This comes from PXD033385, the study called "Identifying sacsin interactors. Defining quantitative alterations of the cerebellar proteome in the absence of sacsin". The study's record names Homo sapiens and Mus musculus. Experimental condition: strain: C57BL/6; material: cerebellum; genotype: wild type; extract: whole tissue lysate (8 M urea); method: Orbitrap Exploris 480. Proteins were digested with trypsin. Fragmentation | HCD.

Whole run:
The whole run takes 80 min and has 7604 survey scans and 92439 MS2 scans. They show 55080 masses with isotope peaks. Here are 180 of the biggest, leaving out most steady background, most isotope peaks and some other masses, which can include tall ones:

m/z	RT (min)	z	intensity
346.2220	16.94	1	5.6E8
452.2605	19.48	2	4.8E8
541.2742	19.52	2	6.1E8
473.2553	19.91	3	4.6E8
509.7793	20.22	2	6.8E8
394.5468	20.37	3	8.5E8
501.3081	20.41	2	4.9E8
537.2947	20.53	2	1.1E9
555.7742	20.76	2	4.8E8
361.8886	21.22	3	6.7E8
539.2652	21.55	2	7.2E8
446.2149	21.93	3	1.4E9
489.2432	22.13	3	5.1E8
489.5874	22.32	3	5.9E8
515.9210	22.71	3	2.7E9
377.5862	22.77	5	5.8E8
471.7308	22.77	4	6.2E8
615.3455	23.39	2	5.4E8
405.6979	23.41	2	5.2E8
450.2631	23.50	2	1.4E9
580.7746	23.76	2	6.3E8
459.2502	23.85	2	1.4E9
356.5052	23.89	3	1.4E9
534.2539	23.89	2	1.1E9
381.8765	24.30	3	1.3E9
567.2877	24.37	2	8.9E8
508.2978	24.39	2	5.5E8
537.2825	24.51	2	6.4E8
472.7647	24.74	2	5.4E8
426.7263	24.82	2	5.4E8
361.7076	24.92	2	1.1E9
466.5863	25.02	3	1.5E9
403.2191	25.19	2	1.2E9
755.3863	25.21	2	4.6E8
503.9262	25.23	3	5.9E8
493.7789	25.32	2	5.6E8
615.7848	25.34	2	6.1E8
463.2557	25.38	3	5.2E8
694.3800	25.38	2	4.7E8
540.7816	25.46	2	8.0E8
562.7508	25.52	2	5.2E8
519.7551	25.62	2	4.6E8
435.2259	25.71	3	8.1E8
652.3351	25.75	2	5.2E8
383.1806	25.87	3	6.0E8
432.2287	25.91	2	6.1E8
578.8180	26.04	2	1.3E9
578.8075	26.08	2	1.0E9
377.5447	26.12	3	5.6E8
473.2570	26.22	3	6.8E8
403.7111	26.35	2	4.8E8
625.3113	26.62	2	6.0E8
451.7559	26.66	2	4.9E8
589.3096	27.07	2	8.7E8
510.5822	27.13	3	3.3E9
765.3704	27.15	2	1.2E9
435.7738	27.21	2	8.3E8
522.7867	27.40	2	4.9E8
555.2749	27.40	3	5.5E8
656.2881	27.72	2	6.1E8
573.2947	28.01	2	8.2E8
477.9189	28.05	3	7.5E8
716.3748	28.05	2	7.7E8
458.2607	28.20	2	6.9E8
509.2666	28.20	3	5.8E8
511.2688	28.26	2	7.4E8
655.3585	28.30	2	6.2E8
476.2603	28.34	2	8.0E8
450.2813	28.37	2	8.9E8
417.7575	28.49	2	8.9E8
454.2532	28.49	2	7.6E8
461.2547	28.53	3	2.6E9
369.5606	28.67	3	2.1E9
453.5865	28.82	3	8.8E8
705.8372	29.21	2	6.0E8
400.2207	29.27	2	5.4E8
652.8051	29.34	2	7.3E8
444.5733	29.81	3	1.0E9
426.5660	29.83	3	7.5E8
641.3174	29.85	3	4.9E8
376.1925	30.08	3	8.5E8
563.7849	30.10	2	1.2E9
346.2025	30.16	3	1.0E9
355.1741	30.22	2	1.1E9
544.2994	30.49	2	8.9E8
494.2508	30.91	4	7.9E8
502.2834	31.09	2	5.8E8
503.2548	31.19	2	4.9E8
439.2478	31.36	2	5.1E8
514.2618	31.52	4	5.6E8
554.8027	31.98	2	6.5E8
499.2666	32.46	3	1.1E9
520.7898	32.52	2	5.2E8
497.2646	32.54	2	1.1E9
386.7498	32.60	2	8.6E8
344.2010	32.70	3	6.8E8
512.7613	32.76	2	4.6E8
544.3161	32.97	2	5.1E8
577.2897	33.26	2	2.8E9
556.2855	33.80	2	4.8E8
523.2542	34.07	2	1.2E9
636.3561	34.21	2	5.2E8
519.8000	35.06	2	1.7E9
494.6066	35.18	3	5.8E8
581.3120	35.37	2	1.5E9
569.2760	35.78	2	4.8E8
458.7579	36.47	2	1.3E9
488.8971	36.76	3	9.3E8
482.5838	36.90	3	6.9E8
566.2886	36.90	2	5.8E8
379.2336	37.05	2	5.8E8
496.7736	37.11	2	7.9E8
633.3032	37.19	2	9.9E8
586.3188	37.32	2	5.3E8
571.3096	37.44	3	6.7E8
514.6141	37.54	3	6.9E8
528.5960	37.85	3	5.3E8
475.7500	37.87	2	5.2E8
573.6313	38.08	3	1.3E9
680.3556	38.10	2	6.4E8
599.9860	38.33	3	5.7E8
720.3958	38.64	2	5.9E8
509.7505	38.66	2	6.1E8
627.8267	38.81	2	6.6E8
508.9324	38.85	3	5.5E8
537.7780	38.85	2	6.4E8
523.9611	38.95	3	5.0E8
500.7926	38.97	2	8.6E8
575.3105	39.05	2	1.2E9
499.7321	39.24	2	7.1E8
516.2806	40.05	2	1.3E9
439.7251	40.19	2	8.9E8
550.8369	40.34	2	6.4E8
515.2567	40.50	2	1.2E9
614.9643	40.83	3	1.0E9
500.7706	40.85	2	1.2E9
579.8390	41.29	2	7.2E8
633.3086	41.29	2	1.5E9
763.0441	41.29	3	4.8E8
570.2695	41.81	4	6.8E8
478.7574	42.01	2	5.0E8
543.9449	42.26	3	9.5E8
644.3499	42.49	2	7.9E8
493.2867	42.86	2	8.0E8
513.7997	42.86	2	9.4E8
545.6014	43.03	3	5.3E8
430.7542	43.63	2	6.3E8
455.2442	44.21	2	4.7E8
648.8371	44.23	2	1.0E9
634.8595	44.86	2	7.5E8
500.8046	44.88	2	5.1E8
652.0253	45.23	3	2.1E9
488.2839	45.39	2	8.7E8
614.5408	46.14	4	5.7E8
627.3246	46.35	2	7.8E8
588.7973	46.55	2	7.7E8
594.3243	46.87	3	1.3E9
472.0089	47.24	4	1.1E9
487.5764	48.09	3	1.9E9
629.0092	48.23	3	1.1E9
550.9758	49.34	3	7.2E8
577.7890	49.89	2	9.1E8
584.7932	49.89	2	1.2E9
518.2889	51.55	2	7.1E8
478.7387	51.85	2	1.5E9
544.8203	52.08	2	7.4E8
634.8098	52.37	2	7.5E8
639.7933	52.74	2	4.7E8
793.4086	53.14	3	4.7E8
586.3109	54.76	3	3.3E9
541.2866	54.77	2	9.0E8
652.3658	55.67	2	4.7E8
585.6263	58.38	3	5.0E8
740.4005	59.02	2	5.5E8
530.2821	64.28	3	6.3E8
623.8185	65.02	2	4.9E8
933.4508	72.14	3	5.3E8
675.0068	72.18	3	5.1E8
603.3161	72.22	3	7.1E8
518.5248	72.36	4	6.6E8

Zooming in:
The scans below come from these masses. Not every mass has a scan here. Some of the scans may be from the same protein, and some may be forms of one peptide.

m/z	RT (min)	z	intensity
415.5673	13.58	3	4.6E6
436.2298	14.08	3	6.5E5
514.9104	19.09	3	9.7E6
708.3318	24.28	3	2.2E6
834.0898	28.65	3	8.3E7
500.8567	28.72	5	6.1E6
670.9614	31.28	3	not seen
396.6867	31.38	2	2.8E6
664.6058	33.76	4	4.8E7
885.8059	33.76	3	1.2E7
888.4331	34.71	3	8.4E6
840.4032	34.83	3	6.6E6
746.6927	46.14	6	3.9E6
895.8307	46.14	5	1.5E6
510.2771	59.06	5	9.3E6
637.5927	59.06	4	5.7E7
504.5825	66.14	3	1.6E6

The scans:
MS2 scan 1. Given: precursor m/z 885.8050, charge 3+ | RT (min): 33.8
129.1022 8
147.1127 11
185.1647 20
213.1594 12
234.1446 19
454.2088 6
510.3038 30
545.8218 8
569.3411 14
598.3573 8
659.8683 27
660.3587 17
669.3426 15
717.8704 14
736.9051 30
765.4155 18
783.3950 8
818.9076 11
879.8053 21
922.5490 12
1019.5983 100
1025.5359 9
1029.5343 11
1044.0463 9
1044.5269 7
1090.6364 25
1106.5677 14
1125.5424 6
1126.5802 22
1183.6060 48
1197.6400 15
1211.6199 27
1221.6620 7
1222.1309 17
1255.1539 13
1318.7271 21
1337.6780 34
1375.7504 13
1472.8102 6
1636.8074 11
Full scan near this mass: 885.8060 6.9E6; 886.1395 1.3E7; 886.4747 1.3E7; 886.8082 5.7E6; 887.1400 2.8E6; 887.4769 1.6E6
Interpreted peaks:
y1-H2O+: 129.1022
y1+: 147.1127
a2+: 185.1647
b2+: 213.1594
y2+: 234.1446
PGPMA internal: 454.2088
y10++: 510.3038
y11++: 545.8218
b5+: 569.3411
y6+: 598.3573
y13++: 659.8683
b14++: 669.3426
b15++: 717.8704
y15++: 736.9051
y16++: 765.4155
b16++: 783.3950
b17++: 818.9076
precursor-H2O+++: 879.8053
y9+: 922.5490
y10+: 1019.5983
b10+: 1025.5359
b21++: 1029.5343
y22++: 1044.0463
y11+: 1090.6364
b23++: 1106.5677
b11+: 1126.5802
b12+: 1183.6060
y25++: 1222.1309
b26++: 1255.1539
y13+: 1318.7271
b14+: 1337.6780
y14+: 1375.7504
y15+: 1472.8102
b17+: 1636.8074
Peptide call: IVAERPGTNSTGPGPMAPPRAPGPLSK, probability 99%
Protein: Transcription intermediary factor 1-beta (Trim28, Q62318)

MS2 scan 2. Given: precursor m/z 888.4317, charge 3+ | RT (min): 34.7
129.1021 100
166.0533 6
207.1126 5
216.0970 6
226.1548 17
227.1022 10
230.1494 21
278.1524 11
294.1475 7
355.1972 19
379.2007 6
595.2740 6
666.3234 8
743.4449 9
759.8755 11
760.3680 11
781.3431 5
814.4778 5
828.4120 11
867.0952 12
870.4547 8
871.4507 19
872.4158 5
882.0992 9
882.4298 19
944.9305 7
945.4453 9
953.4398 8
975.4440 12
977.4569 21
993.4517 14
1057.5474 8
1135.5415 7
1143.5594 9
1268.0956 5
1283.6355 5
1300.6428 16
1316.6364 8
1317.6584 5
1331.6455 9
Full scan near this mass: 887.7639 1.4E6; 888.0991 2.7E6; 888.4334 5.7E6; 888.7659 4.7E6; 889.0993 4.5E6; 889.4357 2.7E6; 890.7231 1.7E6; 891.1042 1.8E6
Interpreted peaks:
b2+: 226.1548
y2+: 278.1524
y3+: 379.2007
y5+: 595.2740
b6+: 743.4449
y7+: 781.3431
b7+: 814.4778
precursor-H2O+++: 882.4298
y9-H2O+: 975.4440
y9+: 993.4517
y22++: 1268.0956
b11-NH3+: 1283.6355
b11+: 1300.6428
Peptide call: KPYQLIAQDNEP(ox)EKP(ox)VADSETKM, probability 40%
Protein: Excitatory amino acid transporter 1 (Slc1a3, P56564), if the peptide is right

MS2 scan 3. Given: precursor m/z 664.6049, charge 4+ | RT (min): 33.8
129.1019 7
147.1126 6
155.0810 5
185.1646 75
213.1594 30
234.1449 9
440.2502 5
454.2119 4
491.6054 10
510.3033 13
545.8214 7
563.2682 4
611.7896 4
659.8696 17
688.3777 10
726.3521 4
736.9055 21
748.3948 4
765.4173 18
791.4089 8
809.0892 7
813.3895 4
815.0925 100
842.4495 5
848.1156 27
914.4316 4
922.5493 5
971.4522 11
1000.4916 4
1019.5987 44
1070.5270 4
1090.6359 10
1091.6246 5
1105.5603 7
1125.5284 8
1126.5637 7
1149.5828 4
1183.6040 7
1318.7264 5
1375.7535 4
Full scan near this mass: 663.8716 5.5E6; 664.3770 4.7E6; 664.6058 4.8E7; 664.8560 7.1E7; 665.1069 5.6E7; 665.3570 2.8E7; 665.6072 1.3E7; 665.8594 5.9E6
Same neutral mass as scan 1, at another charge and at about the same time. Recurring here: scan 1's y10++, y11+, y11++, y13+, y13++, y14+, y15++ and y16++.
Interpreted peaks:
y1-H2O+: 129.1019
y1+: 147.1126
PG internal: 155.0810
a2+: 185.1646
b2+: 213.1594
y2+: 234.1449
y13+++: 440.2502
PGPMA internal: 454.2119
y15+++: 491.6054
y10++: 510.3033
y11++: 545.8214
y13++: 659.8696
y14++: 688.3777
y15++: 736.9055
y23+++: 748.3948
y16++: 765.4173
y24+++: 791.4089
y25+++: 815.0925
y26+++: 848.1156
y9+: 922.5493
y10+: 1019.5987
y11+: 1090.6359
b12+: 1183.6040
y13+: 1318.7264
y14+: 1375.7535
Peptide call: IVAERPGTNSTGPGPMAPPRAPGPLSK, probability 99%
Protein: Transcription intermediary factor 1-beta (Trim28, Q62318)

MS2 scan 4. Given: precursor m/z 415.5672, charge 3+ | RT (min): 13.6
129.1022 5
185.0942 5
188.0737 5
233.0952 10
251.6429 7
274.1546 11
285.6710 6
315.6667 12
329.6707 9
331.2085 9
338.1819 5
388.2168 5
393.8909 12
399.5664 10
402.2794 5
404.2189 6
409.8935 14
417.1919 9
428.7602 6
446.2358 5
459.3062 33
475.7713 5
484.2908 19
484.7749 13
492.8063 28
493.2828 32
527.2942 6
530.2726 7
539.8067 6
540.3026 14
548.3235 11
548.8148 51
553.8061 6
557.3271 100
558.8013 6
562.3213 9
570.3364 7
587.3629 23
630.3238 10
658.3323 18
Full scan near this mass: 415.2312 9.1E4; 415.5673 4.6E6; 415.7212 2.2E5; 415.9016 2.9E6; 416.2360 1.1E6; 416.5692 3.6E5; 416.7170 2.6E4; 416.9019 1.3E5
Interpreted peaks:
y1-H2O+: 129.1022
a2+: 233.0952
y5-NH3++: 285.6710
b5++: 329.6707
y3+: 402.2794
precursor-NH3+++: 409.8935
b3+: 417.1919
y4+: 459.3062
y8-NH3++: 484.2908
y8++: 492.8063
ERLQ internal: 527.2942
b4+: 530.2726
y9-H2O++: 548.3235
y9-NH3++: 548.8148
y9++: 557.3271
y5-NH3+: 570.3364
y5+: 587.3629
b5+: 658.3323
Peptide call: MERLQQGVRK, probability 99%
Protein: Excitatory amino acid transporter 1 (Slc1a3, P56564)

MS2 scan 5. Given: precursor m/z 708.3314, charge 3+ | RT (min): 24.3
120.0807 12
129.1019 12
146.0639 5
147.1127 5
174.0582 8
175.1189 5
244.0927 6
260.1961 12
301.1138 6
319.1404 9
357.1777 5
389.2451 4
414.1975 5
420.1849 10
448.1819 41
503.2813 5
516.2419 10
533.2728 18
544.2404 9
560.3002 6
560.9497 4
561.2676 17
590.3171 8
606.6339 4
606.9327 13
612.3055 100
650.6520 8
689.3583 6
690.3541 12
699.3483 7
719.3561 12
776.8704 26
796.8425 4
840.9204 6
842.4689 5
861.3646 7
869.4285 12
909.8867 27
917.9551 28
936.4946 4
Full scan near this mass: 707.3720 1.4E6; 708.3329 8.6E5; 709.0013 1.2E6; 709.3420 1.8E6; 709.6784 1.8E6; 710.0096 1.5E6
Interpreted peaks:
a1+: 146.0639
b1+: 174.0582
y1+: 175.1189
y11++: 590.3171
y17+++: 612.3055
y18+++: 650.6520
y13++: 719.3561
y14++: 776.8704
y15++: 840.9204
y16++: 869.4285
y17++: 917.9551
y9+: 936.4946
Peptide call: (ac)-MDPGKDEESRPQPSGPPTR, probability 99%
Protein: DNA excision repair protein ERCC-1 (Ercc1, P07903)

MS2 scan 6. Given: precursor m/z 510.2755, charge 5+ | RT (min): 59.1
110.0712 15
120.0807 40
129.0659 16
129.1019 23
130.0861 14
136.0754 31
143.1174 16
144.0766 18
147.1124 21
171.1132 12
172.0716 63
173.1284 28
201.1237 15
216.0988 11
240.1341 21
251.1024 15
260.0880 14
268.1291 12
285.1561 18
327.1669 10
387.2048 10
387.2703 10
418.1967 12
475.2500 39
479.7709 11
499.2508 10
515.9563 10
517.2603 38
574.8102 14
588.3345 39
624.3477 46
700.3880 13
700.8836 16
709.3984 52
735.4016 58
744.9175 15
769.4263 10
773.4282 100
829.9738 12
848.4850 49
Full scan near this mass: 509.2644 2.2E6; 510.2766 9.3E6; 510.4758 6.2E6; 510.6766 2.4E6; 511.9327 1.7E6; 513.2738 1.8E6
Interpreted peaks:
imm H: 110.0712
GA internal: 129.0659
y1-H2O+: 129.1019
y1-NH3+: 130.0861
LG-CO internal: 143.1174
y1+: 147.1124
LG internal: 171.1132
SL-CO internal: 173.1284
SL internal: 201.1237
TN internal: 216.0988
GDS internal: 260.0880
b4+: 418.1967
b5-H2O+: 499.2508
y14+++: 515.9563
b5+: 517.2603
y9++: 574.8102
y10++: 624.3477
y12-H2O++: 700.3880
y12-NH3++: 700.8836
y12++: 709.3984
y13++: 744.9175
y6+: 769.4263
y14++: 773.4282
y15++: 829.9738
Peptide call: TTTNVLGDSLGAGIVEHLSRHELK, probability 90%
Protein: Excitatory amino acid transporter 1 (Slc1a3, P56564)

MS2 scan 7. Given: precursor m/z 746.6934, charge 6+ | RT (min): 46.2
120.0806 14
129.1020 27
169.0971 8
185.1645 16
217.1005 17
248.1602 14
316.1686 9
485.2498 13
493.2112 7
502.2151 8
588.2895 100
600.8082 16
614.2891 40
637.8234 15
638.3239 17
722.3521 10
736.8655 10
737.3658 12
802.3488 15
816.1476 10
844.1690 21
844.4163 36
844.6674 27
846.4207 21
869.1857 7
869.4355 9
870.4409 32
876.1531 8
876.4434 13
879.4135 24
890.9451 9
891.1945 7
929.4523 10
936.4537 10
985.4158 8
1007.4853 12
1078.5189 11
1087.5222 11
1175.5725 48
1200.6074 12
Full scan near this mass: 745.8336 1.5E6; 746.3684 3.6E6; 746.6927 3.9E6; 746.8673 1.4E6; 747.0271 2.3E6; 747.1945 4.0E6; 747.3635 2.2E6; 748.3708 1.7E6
Interpreted peaks:
y1-H2O+: 129.1020
y2+: 248.1602
b4+: 485.2498
b9-H2O++: 493.2112
b9++: 502.2151
y11++: 600.8082
b5+: 614.2891
y13++: 722.3521
b7+: 802.3488
y8+: 846.4207
y16++: 879.4135
b9-H2O+: 985.4158
y28+++: 1087.5222
y11+: 1200.6074
Peptide call: NRDVEMGNSVIEENEMKKPYQLIAQDNEPEKPVADSETK, probability 90%
Protein: Excitatory amino acid transporter 1 (Slc1a3, P56564)

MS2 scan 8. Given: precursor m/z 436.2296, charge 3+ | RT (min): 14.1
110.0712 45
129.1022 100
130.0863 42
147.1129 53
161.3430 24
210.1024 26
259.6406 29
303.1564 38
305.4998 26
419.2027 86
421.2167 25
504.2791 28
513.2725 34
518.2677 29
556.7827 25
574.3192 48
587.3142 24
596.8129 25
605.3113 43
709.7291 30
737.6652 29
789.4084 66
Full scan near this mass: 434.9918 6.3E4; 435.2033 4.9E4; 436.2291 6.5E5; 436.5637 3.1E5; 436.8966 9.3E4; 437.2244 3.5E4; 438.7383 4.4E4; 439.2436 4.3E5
Interpreted peaks:
imm H: 110.0712
y1-H2O+: 129.1022
y1-NH3+: 130.0863
y1+: 147.1129
b4++: 210.1024
b5++: 259.6406
b6++: 303.1564
b4+: 419.2027
PSHV internal: 421.2167
y9++: 513.2725
b5+: 518.2677
y10++: 556.7827
y5+: 574.3192
b6+: 605.3113
y7+: 789.4084
Peptide call: PPSHVSQAEQVK, probability 99%
Protein: Calpastatin (Cast, P51125)

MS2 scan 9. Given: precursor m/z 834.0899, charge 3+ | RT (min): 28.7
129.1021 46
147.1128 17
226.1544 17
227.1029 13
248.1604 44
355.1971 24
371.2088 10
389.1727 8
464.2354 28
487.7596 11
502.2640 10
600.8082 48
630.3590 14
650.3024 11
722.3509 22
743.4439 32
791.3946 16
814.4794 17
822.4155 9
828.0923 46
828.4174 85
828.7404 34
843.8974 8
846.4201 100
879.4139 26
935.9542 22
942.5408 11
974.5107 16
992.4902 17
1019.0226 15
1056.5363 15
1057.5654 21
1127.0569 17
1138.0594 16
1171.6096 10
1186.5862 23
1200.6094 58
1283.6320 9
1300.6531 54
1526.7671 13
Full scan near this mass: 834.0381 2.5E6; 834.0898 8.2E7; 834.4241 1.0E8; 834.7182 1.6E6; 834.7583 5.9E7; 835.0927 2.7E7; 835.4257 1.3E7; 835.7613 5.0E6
Relative to scan 7, the neutral mass is about 1974.87 Da lighter. Shared peaks include scan 7's y2+, y8+, y11+, y11++, y13++ and y16++.
Interpreted peaks:
y1-H2O+: 129.1021
y1+: 147.1128
b2+: 226.1544
EP internal: 227.1029
y2+: 248.1604
PEK internal: 355.1971
b3-H2O+: 371.2088
y4+: 464.2354
y9++: 487.7596
PYQL internal: 502.2640
y11++: 600.8082
b5+: 630.3590
y6+: 650.3024
y13++: 722.3509
b6+: 743.4439
y21+++: 791.3946
b7+: 814.4794
precursor-H2O+++: 828.0923
precursor-NH3+++: 828.4174
y15++: 843.8974
y8+: 846.4201
y16++: 879.4139
y17++: 935.9542
b8+: 942.5408
y9+: 974.5107
y18++: 992.4902
b18++: 1019.0226
y19++: 1056.5363
b9+: 1057.5654
b20++: 1127.0569
y20++: 1138.0594
b10+: 1171.6096
y21++: 1186.5862
y11+: 1200.6094
b11-NH3+: 1283.6320
b11+: 1300.6531
Peptide call: KPYQLIAQDNEPEKPVADSETK, probability 99%
Protein: Excitatory amino acid transporter 1 (Slc1a3, P56564)

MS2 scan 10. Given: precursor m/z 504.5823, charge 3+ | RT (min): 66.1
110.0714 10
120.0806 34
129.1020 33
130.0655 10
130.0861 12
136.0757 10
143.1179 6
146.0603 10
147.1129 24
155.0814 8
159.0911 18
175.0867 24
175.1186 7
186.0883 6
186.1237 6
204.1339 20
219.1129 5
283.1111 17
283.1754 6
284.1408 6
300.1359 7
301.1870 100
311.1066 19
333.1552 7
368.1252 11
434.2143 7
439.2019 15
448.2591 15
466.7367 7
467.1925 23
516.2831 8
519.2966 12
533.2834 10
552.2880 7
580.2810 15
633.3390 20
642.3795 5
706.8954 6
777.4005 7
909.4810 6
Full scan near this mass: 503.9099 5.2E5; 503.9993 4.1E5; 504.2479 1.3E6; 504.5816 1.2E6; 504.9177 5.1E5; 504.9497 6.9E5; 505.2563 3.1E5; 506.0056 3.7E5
Interpreted peaks:
imm F: 120.0806
y1-H2O+: 129.1020
y1-NH3+: 130.0861
imm Y: 136.0757
y1+: 147.1129
PG internal: 155.0814
imm W: 159.0911
NA internal: 186.0883
y2-H2O+: 186.1237
y2+: 204.1339
AF internal: 219.1129
a2+: 283.1111
y3-H2O+: 283.1754
PW(ox) internal: 300.1359
y3+: 301.1870
b2+: 311.1066
NAF internal: 333.1552
b3+: 368.1252
a4+: 439.2019
y4+: 448.2591
y8++: 466.7367
b4+: 467.1925
b5-CH4SO+: 516.2831
y5+: 519.2966
a5+: 552.2880
b5+: 580.2810
y6+: 633.3390
Peptide call: M(ox)YGVLPW(ox)NAFPGK, probability 60%; or M(ox)YGVLP(ox)WNAFPGK, probability 15%
Protein: Myelin proteolipid protein (Plp1, P60202), if the peptide is right

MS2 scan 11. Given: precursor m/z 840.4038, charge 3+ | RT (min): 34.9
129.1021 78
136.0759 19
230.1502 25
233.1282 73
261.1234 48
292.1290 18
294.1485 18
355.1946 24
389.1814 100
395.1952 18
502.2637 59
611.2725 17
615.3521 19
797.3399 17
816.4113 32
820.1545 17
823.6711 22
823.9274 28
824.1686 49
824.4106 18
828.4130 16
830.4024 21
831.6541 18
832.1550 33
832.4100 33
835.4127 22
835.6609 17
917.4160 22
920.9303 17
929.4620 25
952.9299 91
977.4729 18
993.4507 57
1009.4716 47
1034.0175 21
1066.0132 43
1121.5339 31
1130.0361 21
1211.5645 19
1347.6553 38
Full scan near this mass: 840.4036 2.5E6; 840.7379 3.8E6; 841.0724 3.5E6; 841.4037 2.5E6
Interpreted peaks:
imm Y: 136.0759
y2-CH4SO+: 230.1502
a2+: 233.1282
b2+: 261.1234
YQ internal: 292.1290
y2+: 294.1485
PEK internal: 355.1946
b3+: 389.1814
y3+: 395.1952
b4+: 502.2637
y5+: 611.2725
b5+: 615.3521
y7+: 797.3399
y16++: 917.4160
y17-CH4SO++: 920.9303
b8+: 929.4620
y17++: 952.9299
y18-CH4SO++: 977.4729
y9+: 993.4507
y18++: 1009.4716
y19-CH4SO++: 1034.0175
y19++: 1066.0132
y10+: 1121.5339
y20++: 1130.0361
y21++: 1211.5645
y12+: 1347.6553
Peptide call: PYQLIAQDNEPEKPVADSETKM(ox), probability 99%
Protein: Excitatory amino acid transporter 1 (Slc1a3, P56564)

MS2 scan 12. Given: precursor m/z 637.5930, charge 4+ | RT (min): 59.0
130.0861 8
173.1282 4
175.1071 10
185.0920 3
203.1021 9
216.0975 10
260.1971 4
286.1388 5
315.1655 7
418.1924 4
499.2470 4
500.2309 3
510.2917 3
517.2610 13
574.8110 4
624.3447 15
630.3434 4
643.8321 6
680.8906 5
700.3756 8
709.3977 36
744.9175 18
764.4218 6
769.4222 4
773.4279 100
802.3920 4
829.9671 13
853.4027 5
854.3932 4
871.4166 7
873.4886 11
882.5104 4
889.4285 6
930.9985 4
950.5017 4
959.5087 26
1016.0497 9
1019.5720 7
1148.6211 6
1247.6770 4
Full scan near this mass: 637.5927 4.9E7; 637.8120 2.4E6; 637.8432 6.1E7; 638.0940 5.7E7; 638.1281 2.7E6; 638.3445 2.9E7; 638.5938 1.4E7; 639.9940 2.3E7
The same neutral mass as scan 6, in a different charge state and at about the same time. Shared peaks include scan 6's b5+, y6+, y9++, y10++, y12++, y13++, y14++ and y15++.
Interpreted peaks:
y1-NH3+: 130.0861
a2+: 175.1071
b2-H2O+: 185.0920
b2+: 203.1021
TN internal: 216.0975
y2+: 260.1971
b3-H2O+: 286.1388
TNV internal: 315.1655
b4+: 418.1924
b5-H2O+: 499.2470
b5-NH3+: 500.2309
y8++: 510.2917
b5+: 517.2610
y9++: 574.8110
y10++: 624.3447
b6+: 630.3434
y11++: 680.8906
y12++: 709.3977
y13++: 744.9175
y14-H2O++: 764.4218
y6+: 769.4222
y14++: 773.4279
b8+: 802.3920
y15++: 829.9671
b9-H2O+: 871.4166
y16++: 873.4886
y7+: 882.5104
b9+: 889.4285
y17++: 930.9985
y18-H2O++: 950.5017
y18++: 959.5087
y19++: 1016.0497
y8+: 1019.5720
y9+: 1148.6211
y10+: 1247.6770
Peptide call: TTTNVLGDSLGAGIVEHLSRHELK, probability 99%
Protein: Excitatory amino acid transporter 1 (Slc1a3, P56564)

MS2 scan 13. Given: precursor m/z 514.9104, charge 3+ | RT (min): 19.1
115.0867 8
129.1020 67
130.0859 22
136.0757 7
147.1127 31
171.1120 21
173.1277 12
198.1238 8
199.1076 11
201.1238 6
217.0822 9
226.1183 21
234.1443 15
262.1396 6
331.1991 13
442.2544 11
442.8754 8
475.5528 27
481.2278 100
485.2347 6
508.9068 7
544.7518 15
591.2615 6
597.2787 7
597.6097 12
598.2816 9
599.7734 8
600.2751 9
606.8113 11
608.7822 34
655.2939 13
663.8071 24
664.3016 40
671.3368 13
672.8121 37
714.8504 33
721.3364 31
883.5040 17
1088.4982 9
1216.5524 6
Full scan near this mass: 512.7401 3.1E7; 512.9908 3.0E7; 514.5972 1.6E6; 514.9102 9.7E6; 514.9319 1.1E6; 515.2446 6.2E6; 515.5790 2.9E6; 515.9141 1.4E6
Interpreted peaks:
y1-H2O+: 129.1020
y1-NH3+: 130.0859
imm Y: 136.0757
y1+: 147.1127
a2+: 171.1120
PQ-CO internal: 198.1238
b2+: 199.1076
PQ internal: 226.1183
y2+: 234.1443
y11+++: 481.2278
precursor-H2O+++: 508.9068
y8++: 544.7518
y9-H2O++: 599.7734
b5-H2O+: 600.2751
y9++: 608.7822
b10++: 655.2939
y10-H2O++: 663.8071
y10-NH3++: 664.3016
y10++: 672.8121
y11++: 721.3364
y8+: 1088.4982
y9+: 1216.5524
Peptide call: TPQQYEREYNSK, probability 99%
Protein: Gamma-aminobutyric acid type B receptor subunit 2 (Gabbr2, Q80T41)

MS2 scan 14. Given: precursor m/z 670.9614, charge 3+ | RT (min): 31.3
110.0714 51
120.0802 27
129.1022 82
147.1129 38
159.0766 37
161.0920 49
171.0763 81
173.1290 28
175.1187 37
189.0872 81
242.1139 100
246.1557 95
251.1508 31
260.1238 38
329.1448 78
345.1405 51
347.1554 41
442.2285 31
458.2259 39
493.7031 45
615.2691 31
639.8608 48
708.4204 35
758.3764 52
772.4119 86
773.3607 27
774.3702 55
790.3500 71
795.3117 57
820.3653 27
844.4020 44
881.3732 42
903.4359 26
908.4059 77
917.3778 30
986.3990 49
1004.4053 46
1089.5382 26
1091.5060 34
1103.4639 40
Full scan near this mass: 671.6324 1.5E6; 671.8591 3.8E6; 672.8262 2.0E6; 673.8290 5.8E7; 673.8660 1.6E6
Interpreted peaks:
y1-H2O+: 129.1022
y1+: 147.1129
b9-H2O++: 493.7031
b5+: 615.2691
y6+: 795.3117
y7-CH4SO+: 844.4020
y7+: 908.4059
b8+: 917.3778
b9-H2O+: 986.3990
b9+: 1004.4053
b10+: 1103.4639
Peptide call: N(deam)RDVEMGNSVIEENEM(ox)K, probability 85%
Protein: Excitatory amino acid transporter 1 (Slc1a3, P56564)

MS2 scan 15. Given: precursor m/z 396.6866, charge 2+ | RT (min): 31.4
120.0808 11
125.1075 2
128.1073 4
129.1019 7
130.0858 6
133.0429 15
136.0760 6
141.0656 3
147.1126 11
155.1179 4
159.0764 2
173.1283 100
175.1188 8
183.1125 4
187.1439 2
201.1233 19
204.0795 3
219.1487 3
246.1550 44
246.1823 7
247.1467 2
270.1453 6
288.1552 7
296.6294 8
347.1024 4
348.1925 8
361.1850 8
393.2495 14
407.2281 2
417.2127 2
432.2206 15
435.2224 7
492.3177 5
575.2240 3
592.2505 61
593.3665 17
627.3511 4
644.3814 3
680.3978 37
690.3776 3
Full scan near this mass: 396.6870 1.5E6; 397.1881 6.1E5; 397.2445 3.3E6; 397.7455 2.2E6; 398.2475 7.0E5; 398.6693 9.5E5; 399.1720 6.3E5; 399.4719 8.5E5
Interpreted peaks:
imm C(cam): 133.0429
a2+: 173.1283
y1+: 175.1188
b2-H2O+: 183.1125
b2+: 201.1233
y2+: 246.1550
y5++: 296.6294
C(cam)AD internal: 347.1024
y3+: 361.1850
y4+: 432.2206
y5-NH3+: 575.2240
y5+: 592.2505
Peptide call: SLC(cam)ADAR, probability 99%
Protein: Myelin proteolipid protein (Plp1, P60202)

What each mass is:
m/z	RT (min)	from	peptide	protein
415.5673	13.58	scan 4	MERLQQGVRK	Slc1a3
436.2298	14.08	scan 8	PPSHVSQAEQVK	Cast
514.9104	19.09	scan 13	TPQQYEREYNSK	Gabbr2
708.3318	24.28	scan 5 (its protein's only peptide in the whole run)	(ac)-MDPGKDEESRPQPSGPPTR	Ercc1 (rests on one peptide)
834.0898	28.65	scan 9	KPYQLIAQDNEPEKPVADSETK	Slc1a3
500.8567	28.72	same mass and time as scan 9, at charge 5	KPYQLIAQDNEPEKPVADSETK	Slc1a3
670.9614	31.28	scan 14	N(deam)RDVEMGNSVIEENEM(ox)K	Slc1a3
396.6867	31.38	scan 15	SLC(cam)ADAR	Plp1
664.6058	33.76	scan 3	IVAERPGTNSTGPGPMAPPRAPGPLSK	Trim28
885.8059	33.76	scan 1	IVAERPGTNSTGPGPMAPPRAPGPLSK	Trim28
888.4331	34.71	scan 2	KPYQLIAQDNEP(ox)EKP(ox)VADSETKM (only a guess)	Slc1a3, if the peptide is right
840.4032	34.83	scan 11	PYQLIAQDNEPEKPVADSETKM(ox)	Slc1a3
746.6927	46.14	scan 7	NRDVEMGNSVIEENEMKKPYQLIAQDNEPEKPVADSETK	Slc1a3
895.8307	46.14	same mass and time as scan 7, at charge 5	NRDVEMGNSVIEENEMKKPYQLIAQDNEPEKPVADSETK	Slc1a3
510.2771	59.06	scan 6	TTTNVLGDSLGAGIVEHLSRHELK	Slc1a3
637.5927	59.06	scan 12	TTTNVLGDSLGAGIVEHLSRHELK	Slc1a3
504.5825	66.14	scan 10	M(ox)YGVLPW(ox)NAFPGK (uncertain)	Plp1, if the peptide is right

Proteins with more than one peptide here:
- Scans 4, 6, 7, 9, 11, 12 and 14: 6 peptides of Excitatory amino acid transporter 1 (Slc1a3, P56564). These scans cover residues 15-24 and 480-543 of its 543 residues. Scan 2 may belong here too.